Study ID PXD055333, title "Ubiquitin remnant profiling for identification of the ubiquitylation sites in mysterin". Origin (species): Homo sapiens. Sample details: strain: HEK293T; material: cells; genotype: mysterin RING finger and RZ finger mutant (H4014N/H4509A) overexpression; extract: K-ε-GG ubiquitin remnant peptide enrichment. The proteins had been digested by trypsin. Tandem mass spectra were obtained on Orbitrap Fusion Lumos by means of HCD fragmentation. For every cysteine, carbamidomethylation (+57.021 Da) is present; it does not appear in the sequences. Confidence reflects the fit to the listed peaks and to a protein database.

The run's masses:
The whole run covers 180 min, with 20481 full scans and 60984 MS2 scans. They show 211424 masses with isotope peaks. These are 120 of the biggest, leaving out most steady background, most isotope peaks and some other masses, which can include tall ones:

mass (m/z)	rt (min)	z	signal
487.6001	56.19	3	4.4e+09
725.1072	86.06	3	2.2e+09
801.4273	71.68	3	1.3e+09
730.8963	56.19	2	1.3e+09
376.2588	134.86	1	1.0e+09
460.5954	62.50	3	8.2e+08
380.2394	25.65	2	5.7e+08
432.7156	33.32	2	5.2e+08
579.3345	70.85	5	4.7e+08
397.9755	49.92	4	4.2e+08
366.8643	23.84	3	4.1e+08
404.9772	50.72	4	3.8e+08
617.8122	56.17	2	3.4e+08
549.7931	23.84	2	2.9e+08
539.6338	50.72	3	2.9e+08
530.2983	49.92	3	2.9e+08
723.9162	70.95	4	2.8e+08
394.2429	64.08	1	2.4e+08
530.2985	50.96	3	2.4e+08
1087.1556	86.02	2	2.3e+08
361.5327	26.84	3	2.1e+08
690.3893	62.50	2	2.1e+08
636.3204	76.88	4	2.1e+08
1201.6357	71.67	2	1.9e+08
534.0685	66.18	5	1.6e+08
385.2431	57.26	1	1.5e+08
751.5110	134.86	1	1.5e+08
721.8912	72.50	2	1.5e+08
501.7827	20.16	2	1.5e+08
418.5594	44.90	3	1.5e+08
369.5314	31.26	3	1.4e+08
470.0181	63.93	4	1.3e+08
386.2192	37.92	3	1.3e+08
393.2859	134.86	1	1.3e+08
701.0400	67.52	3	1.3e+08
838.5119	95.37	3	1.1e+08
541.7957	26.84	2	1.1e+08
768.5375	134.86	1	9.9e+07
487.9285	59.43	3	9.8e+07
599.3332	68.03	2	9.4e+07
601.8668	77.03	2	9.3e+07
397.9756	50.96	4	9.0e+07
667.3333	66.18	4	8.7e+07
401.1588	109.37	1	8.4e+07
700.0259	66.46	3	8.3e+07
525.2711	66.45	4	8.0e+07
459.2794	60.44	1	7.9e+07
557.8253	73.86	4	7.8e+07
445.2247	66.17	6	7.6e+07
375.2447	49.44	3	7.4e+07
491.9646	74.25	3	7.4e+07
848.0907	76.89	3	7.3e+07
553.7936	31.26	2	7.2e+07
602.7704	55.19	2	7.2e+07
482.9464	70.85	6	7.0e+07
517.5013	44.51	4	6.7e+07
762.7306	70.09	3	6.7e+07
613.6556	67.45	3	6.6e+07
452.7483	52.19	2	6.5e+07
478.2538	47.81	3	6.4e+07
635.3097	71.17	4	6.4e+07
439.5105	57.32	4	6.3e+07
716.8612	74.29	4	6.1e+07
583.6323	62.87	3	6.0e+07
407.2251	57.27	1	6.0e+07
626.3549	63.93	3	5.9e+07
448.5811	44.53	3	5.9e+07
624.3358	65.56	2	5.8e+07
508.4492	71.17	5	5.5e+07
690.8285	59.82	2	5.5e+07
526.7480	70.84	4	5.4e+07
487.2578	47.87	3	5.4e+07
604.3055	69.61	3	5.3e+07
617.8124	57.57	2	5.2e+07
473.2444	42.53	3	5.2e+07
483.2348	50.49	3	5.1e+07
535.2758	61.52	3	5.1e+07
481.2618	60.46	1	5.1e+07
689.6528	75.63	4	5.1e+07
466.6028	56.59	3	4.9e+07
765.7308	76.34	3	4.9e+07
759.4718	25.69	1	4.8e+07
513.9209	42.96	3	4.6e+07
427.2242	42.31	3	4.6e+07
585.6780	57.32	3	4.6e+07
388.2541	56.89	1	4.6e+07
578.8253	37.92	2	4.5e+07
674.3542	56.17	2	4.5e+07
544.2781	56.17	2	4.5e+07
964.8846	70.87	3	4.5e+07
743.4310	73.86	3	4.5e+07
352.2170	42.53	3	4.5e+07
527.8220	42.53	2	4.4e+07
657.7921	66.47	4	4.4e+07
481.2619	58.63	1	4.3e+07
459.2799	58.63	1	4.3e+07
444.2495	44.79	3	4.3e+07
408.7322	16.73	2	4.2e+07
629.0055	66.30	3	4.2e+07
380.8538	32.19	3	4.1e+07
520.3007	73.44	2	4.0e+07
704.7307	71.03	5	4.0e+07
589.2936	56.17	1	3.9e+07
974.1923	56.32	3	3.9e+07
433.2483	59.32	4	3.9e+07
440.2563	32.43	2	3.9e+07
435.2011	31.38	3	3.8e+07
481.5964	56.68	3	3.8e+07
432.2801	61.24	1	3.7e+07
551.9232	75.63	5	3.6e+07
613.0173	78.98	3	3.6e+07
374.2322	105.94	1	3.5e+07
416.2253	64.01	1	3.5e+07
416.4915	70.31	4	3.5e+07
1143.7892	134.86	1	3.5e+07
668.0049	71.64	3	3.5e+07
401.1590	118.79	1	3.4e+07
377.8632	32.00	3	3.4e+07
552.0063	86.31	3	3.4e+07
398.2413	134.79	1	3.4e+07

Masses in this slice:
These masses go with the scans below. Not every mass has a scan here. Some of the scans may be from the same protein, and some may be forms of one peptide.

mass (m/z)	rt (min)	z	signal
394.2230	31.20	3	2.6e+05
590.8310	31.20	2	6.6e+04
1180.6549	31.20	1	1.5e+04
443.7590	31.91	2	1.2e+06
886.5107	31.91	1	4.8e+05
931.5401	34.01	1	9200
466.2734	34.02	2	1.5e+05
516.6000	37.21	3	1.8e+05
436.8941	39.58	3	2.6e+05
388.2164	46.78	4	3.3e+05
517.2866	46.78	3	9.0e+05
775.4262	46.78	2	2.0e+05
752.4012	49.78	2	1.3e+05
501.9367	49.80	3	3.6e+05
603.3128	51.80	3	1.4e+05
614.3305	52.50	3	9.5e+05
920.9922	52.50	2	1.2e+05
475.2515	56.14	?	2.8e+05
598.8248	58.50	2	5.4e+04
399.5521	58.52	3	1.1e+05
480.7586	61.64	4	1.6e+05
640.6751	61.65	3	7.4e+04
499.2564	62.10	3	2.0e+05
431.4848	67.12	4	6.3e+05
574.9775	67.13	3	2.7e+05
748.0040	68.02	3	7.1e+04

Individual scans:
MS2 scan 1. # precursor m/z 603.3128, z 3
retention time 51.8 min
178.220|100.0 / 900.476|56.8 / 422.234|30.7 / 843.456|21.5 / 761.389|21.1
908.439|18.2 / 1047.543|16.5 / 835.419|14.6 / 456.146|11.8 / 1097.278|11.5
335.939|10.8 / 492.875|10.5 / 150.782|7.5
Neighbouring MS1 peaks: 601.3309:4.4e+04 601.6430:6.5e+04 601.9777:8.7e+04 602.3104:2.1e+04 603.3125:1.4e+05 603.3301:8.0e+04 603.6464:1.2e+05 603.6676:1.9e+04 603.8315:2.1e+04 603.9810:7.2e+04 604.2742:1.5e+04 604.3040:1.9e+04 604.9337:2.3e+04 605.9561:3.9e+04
Explained peaks: 422.23: y6²⁺ | 761.39: b6 | 843.46: y6 | 900.48: y7 | 908.44: b7 | 1047.54: y8
Proposed sequence: LKEENFFGPK(+114.04)EEVK (possible, 55%) / anything else (possible, 45%)
From: Insulin-like growth factor 2 mRNA-binding protein 1 (IGF2BP1, Q9NZI8), if the peptide is right

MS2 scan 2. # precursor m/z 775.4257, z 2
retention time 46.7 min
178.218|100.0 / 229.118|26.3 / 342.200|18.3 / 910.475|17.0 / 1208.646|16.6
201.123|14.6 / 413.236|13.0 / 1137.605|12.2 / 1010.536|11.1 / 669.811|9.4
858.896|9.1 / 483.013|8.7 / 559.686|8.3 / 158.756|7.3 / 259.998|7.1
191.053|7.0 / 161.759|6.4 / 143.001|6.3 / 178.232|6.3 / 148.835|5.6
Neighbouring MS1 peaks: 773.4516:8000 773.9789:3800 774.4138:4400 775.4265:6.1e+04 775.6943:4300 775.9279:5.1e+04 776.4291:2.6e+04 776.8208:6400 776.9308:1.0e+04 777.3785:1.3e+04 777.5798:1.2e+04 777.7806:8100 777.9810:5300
Explained peaks: 201.12: a2 | 229.12: b2 | 342.20: b3 | 413.24: b4 | 910.48: y6 | 1137.61: y8 | 1208.65: y9
Proposed sequence: DILAQVK(+114.04)QQHQK (probable, 85%) / DILAQVKQQHQK(+114.04) (unlikely, 5%)
Same sequence; the site is what is uncertain.
From: Insulin-like growth factor 2 mRNA-binding protein 1 (IGF2BP1, Q9NZI8)

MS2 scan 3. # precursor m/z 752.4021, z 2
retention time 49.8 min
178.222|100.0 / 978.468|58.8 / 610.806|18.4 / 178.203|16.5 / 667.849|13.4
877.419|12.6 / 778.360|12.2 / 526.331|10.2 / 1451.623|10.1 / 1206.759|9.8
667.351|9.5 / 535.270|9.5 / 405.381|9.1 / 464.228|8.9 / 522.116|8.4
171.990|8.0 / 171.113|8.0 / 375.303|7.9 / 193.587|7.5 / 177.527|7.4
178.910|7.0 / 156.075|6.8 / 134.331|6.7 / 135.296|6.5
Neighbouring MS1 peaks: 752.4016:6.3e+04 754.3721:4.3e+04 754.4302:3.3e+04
Explained peaks: 171.11: b2 | 464.23: y4 | 526.33: b4 | 535.27: y5 | 610.81: y10²⁺ | 667.35: y11²⁺ | 667.85: y11²⁺+i | 778.36: y7 | 877.42: y8 | 978.47: y9
Proposed sequence: VAIK(+114.04)TVNEAASMR (confident, 99%)
From: Insulin-like growth factor 1 receptor (IGF1R, P08069)

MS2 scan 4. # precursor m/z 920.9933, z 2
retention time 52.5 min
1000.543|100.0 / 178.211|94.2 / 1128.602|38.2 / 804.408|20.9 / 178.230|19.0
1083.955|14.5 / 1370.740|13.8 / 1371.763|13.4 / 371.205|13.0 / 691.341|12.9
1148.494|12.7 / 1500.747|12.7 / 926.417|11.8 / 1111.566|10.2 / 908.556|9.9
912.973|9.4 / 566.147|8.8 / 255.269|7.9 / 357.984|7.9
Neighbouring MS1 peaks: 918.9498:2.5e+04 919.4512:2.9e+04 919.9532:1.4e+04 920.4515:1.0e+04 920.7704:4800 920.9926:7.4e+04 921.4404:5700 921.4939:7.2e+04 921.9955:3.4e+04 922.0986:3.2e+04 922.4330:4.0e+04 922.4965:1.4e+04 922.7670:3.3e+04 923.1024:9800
Explained peaks: 371.21: internal K(+114.04)Q | 691.34: y6 | 1000.54: y9 | 1111.57: y10-NH3 | 1128.60: y10 | 1370.74: y11
Proposed sequence: EVLEK(+114.04)QPVLSQTEAR (probable, 90%)
From: Proteasome subunit beta type-4 (PSMB4, P28070)

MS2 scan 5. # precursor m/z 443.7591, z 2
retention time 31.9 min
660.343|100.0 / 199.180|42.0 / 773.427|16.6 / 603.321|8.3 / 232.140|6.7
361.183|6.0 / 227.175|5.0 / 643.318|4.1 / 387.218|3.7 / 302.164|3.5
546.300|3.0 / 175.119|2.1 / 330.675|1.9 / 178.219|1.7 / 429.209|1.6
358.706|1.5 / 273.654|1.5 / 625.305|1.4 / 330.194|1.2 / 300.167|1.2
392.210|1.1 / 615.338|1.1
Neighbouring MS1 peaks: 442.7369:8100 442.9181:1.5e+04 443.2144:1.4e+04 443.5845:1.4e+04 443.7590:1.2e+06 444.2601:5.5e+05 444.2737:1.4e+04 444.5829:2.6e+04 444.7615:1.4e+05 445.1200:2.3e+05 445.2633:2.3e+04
Explained peaks: 175.12: y1 | 199.18: a2 | 227.18: b2 | 232.14: y2 | 300.17: internal GK(+114.04) | 302.16: y4²⁺ | 330.68: y5²⁺ | 361.18: y3 | 387.22: y6²⁺ | 429.21: internal GK(+114.04)E | 603.32: y4 | 643.32: y5-NH3 | 660.34: y5 | 773.43: y6
Proposed sequence: LIGK(+114.04)EGR (confident, 99%)
From: Insulin-like growth factor 2 mRNA-binding protein 1 (IGF2BP1, Q9NZI8) (or a close relative)

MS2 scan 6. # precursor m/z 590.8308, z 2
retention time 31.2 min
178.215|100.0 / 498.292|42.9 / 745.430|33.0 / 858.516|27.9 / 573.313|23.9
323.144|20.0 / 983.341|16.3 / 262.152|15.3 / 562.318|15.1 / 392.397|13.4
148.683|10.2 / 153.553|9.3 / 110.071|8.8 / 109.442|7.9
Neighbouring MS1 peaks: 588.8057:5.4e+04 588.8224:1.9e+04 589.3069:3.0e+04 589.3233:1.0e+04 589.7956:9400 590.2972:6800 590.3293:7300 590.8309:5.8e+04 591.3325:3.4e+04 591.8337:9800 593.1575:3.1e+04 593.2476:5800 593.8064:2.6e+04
Explained peaks: 110.07: imm H | 262.15: y2 | 323.14: b3 | 498.29: y7²⁺ | 562.32: y8²⁺ | 745.43: y5 | 858.52: y6
Proposed sequence: GQHIK(+114.04)QLSR (confident, 99%)
From: Insulin-like growth factor 2 mRNA-binding protein 1 (IGF2BP1, Q9NZI8) (or a close relative)

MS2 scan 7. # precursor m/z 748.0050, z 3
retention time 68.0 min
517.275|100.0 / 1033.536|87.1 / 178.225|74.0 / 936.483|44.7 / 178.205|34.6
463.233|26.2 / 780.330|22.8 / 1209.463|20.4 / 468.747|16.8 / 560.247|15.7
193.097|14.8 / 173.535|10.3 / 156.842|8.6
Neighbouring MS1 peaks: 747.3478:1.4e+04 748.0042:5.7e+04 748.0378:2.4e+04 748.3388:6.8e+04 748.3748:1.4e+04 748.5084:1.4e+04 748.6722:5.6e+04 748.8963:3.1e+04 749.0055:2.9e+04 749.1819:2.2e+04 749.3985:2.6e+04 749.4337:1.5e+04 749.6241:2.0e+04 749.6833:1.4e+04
Explained peaks: 193.10: a2 | 463.23: b3 | 468.75: y8²⁺ | 517.28: y9²⁺ | 560.25: internal K(+114.04)MDA | 780.33: b6 | 936.48: y8 | 1033.54: y9 | 1209.46: b10
Proposed sequence: GYK(+114.04)MDAPDGCPPAVYEVMK (possible, 60%) / anything else (possible, 40%)
From: Tyrosine-protein kinase CSK (CSK, P41240), if the peptide is right

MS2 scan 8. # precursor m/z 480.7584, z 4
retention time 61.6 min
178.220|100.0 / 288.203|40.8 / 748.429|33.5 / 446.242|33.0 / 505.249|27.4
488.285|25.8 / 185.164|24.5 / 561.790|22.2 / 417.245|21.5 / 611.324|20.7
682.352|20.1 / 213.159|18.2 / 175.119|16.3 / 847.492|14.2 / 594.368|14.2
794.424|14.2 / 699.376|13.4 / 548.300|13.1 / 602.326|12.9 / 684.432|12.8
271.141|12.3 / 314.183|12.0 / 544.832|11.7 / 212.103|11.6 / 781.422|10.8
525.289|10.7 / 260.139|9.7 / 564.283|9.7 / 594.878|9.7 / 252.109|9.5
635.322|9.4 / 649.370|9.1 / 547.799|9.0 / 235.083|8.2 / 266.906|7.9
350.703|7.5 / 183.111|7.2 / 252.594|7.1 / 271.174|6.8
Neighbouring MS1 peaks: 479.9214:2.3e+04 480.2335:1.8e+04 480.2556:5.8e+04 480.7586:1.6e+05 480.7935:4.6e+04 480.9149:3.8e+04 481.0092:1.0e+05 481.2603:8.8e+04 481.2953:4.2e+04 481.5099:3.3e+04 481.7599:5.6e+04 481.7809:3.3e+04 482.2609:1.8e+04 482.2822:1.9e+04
Explained peaks: 175.12: y1 | 271.17: y2-NH3 | 288.20: y2 | 314.18: b2 | 417.25: y3 | 488.29: y4 | 505.25: b9²⁺ | 561.79: b10²⁺ | 602.33: y5 | 611.32: b11²⁺ | 682.35: y6-NH3 | 699.38: y6 | 781.42: y7-NH3
Proposed sequence: AK(+114.04)GAMGLEHIVPNAELR (confident, 99%)
From: Dual specificity protein phosphatase 1 (DUSP1, P28562)

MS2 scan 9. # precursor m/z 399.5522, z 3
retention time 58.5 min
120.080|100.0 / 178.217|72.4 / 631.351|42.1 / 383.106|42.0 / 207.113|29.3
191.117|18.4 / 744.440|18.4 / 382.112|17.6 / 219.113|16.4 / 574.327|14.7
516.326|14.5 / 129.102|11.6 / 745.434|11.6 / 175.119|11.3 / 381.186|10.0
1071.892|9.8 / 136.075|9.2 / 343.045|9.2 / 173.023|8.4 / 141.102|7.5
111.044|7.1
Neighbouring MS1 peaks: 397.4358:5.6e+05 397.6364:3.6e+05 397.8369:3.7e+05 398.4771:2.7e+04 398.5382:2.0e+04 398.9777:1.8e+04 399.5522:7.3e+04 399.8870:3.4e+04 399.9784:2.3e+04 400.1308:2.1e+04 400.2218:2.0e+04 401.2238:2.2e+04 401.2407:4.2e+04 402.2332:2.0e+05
Explained peaks: 120.08: imm F | 175.12: y1 | 191.12: a2 | 219.11: b2 | 516.33: y3 | 631.35: y4 | 744.44: y5
Proposed sequence: FASFIDK(+114.04)VR (confident, 99%)
From: Keratin, type II cytoskeletal 8 (KRT8, P05787) (or a close relative)

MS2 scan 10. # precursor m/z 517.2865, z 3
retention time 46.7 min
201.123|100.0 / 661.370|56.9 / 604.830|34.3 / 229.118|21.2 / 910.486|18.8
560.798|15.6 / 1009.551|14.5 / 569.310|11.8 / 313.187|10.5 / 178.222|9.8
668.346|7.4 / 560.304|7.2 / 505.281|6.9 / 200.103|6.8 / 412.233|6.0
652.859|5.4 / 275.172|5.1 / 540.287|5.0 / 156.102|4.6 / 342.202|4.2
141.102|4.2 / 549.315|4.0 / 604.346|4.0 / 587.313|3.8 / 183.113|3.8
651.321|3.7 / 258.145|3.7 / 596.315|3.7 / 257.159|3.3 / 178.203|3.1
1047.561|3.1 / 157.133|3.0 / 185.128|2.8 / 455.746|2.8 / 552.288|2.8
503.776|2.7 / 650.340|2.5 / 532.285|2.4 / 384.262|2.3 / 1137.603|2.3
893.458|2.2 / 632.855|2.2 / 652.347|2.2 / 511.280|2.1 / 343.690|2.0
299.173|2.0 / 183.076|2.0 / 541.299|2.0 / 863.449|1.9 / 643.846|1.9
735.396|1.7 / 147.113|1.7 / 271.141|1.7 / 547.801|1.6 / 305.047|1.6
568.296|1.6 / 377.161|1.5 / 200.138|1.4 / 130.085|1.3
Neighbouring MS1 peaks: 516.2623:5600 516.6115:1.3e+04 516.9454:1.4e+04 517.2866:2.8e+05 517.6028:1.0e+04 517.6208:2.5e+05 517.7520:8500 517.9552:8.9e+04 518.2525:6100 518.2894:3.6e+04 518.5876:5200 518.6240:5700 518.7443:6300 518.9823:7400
The same neutral mass as scan 2, at another charge and at about the same time. Recurring here: that scan's b2, b3, y6 and y8.
Explained peaks: 130.09: y1-NH3 | 147.11: y1 | 157.13: internal LA-CO | 185.13: internal LA | 200.10: internal AQ | 201.12: a2 | 229.12: b2 | 257.16: y2-H2O | 258.15: y2-NH3 | 275.17: y2 | 299.17: internal AQV | 313.19: internal LAQ | 342.20: b3 | 412.23: y3 | 455.75: y6²⁺ | 505.28: y7²⁺ | 511.28: parent-H2O³⁺ | 540.29: y4 | 541.30: b5 | 569.31: y8²⁺ | 596.32: y9-NH3²⁺ | 604.83: y9²⁺ | 651.32: y5-NH3 | 652.86: y10-NH3²⁺ | 661.37: y10²⁺ | 668.35: y5 | 893.46: y6-NH3 | 910.49: y6 | 1009.55: y7 | 1137.60: y8
Proposed sequence: DILAQVK(+114.04)QQHQK (confident, 99%)
From: Insulin-like growth factor 2 mRNA-binding protein 1 (IGF2BP1, Q9NZI8)

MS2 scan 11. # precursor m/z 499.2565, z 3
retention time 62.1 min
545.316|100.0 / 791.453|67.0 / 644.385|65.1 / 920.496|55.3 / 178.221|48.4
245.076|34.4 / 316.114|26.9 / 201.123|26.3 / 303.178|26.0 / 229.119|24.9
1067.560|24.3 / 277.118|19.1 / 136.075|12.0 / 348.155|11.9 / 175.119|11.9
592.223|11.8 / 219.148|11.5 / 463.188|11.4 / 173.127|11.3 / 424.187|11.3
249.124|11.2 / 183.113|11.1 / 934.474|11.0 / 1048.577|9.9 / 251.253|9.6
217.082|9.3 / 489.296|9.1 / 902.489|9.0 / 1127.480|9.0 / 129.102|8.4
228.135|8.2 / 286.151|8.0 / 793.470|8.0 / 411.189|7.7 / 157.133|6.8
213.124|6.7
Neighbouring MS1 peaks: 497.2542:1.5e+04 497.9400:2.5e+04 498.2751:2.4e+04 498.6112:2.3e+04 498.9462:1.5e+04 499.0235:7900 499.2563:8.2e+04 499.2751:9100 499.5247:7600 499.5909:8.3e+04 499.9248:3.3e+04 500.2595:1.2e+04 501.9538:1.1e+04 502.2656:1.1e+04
Explained peaks: 175.12: y1 | 201.12: a2 | 217.08: internal DE-CO | 229.12: b2 | 245.08: internal DE | 249.12: internal FE-CO | 277.12: internal FE | 286.15: y2-NH3 | 303.18: y2 | 316.11: internal DEA | 348.16: internal EAF | 411.19: b4-H2O | 424.19: internal FEF | 545.32: y3 | 644.39: y4 | 791.45: y5 | 902.49: y6-H2O | 920.50: y6 | 1067.56: y7
Proposed sequence: LDEAFEFVK(+114.04)QR (confident, 99%)
From: Dual specificity protein phosphatase 1 (DUSP1, P28562)

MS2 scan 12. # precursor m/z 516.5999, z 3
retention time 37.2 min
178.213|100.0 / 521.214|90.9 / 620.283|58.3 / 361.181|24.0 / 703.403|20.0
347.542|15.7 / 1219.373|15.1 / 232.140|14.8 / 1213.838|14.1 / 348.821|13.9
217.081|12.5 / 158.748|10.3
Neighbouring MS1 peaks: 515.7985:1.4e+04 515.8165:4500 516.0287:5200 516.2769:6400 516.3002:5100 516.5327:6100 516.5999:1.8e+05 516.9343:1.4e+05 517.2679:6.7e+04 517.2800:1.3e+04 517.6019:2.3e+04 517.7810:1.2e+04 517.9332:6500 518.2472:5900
Explained peaks: 232.14: y2 | 361.18: y3 | 521.21: y4 | 620.28: y5
Proposed sequence: KVEEVTK(+114.04)VCEGR (likely, 75%) / K(+114.04)VEEVTKVCEGR (unlikely, 15%)
Same sequence; the site is what is uncertain.
From: Nuclear pore glycoprotein p62 (NUP62, P37198)

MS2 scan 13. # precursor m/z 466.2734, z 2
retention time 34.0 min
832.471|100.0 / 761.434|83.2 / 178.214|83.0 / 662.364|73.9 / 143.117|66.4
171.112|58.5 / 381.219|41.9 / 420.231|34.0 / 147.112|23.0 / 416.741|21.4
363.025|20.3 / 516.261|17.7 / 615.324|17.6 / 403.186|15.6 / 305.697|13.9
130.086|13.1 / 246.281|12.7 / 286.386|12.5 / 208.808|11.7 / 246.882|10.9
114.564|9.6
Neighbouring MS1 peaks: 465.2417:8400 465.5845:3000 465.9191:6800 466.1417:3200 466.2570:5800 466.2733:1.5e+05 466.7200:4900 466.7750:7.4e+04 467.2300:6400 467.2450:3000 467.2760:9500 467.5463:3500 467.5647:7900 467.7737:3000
Explained peaks: 130.09: y1-NH3 | 143.12: a2 | 147.11: y1 | 171.11: b2 | 381.22: y5²⁺ | 416.74: y6²⁺ | 420.23: y3 | 516.26: internal K(+114.04)CI | 615.32: internal VK(+114.04)CI | 662.36: y4 | 761.43: y5 | 832.47: y6
Proposed sequence: VAVK(+114.04)CIK (confident, 98%)
From: Tyrosine-protein kinase CSK (CSK, P41240) (or a close relative)

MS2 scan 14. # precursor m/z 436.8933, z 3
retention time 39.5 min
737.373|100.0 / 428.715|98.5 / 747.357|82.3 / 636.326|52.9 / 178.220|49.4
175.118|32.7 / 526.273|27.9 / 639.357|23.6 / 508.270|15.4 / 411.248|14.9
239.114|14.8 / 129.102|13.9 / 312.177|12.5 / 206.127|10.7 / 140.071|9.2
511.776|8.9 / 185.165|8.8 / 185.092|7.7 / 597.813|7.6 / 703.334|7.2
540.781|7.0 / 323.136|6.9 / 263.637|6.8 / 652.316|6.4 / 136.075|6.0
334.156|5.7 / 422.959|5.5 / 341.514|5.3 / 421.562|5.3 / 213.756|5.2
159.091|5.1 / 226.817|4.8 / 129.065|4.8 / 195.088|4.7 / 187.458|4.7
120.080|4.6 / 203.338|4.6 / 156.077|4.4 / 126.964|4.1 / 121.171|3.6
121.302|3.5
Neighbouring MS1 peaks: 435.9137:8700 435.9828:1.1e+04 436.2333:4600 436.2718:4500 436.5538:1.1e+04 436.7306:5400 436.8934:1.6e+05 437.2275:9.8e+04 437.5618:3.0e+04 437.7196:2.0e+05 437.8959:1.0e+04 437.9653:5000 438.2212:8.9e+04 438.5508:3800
Explained peaks: 175.12: y1 | 185.09: a2 | 206.13: y3²⁺ | 263.64: y4²⁺ | 312.18: y2 | 323.14: b3-H2O | 411.25: y3 | 508.27: y4-H2O | 526.27: y4 | 639.36: y5 | 652.32: b5-H2O
Proposed sequence: (-17.03)-QTQSK(+114.04)IDVHR (confident, 99%)
From: Insulin-like growth factor 2 mRNA-binding protein 1 (IGF2BP1, Q9NZI8) (or a close relative)

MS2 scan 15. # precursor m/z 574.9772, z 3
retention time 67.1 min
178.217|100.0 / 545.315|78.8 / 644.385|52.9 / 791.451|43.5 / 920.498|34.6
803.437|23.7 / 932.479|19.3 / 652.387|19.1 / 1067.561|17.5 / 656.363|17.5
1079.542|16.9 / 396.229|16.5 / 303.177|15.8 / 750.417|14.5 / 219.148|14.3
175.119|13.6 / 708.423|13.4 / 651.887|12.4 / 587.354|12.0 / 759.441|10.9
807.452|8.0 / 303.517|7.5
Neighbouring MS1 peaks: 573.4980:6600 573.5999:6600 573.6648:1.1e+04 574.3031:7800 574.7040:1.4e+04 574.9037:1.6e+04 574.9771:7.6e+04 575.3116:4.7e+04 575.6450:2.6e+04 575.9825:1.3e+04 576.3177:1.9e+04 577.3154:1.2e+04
Compared with scan 11, the neutral mass is about 227.16 Da heavier. The peaks in common include scan 11's y1, y2, y3, y4, y5, y6 and y7.
Explained peaks: 175.12: y1 | 303.18: y2 | 396.23: y5²⁺ | 545.32: y3 | 644.39: y4 | 656.36: b6 | 791.45: y5 | 803.44: b7 | 920.50: y6 | 932.48: b8 | 1067.56: y7 | 1079.54: b9
Proposed sequence: VKLDEAFEFVK(+114.04)QR (confident, 99%)
From: Dual specificity protein phosphatase 1 (DUSP1, P28562)

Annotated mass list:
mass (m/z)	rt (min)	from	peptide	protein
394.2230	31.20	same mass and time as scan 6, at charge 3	GQHIK(+114.04)QLSR	IGF2BP1 (or a close relative)
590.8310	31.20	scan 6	GQHIK(+114.04)QLSR	IGF2BP1 (or a close relative)
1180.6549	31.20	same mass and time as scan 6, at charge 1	GQHIK(+114.04)QLSR	IGF2BP1 (or a close relative)
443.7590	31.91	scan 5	LIGK(+114.04)EGR	IGF2BP1 (or a close relative)
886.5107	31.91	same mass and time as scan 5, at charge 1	LIGK(+114.04)EGR	IGF2BP1 (or a close relative)
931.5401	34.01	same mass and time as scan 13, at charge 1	VAVK(+114.04)CIK	CSK (or a close relative)
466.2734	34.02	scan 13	VAVK(+114.04)CIK	CSK (or a close relative)
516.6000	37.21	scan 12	KVEEVTK(+114.04)VCEGR (site uncertain)	NUP62
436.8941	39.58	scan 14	(-17.03)-QTQSK(+114.04)IDVHR	IGF2BP1 (or a close relative)
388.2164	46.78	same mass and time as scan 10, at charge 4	DILAQVK(+114.04)QQHQK	IGF2BP1
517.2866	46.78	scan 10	DILAQVK(+114.04)QQHQK	IGF2BP1
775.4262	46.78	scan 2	DILAQVK(+114.04)QQHQK (site uncertain)	IGF2BP1
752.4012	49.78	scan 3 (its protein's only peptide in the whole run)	VAIK(+114.04)TVNEAASMR	IGF1R (rests on one peptide)
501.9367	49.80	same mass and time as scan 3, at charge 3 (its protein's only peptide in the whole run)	VAIK(+114.04)TVNEAASMR	IGF1R (rests on one peptide)
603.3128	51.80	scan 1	LKEENFFGPK(+114.04)EEVK (uncertain)	IGF2BP1, if the peptide is right
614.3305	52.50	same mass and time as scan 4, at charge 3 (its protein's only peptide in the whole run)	EVLEK(+114.04)QPVLSQTEAR	PSMB4 (rests on one peptide)
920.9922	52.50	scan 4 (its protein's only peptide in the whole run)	EVLEK(+114.04)QPVLSQTEAR	PSMB4 (rests on one peptide)
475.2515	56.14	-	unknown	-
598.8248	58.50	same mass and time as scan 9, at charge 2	FASFIDK(+114.04)VR	KRT8 (or a close relative)
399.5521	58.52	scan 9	FASFIDK(+114.04)VR	KRT8 (or a close relative)
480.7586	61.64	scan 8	AK(+114.04)GAMGLEHIVPNAELR	DUSP1
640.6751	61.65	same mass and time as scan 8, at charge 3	AK(+114.04)GAMGLEHIVPNAELR	DUSP1
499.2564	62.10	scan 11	LDEAFEFVK(+114.04)QR	DUSP1
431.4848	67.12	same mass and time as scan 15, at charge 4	VKLDEAFEFVK(+114.04)QR	DUSP1
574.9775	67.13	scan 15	VKLDEAFEFVK(+114.04)QR	DUSP1
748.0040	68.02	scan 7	GYK(+114.04)MDAPDGCPPAVYEVMK (uncertain)	CSK, if the peptide is right

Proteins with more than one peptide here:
- Scans 2, 5, 6, 10 and 14: 4 peptides of Insulin-like growth factor 2 mRNA-binding protein 1 (IGF2BP1, Q9NZI8). These scans cover residues 224-233, 291-297, 425-433 and 555-566 of its 577 residues. 3 of the peptides could also come from a close relative. Scan 1 may belong here too.
- Scans 8, 11 and 15: 3 peptides of Dual specificity protein phosphatase 1 (DUSP1, P28562). These scans cover residues 56-72 and 279-291 of its 367 residues.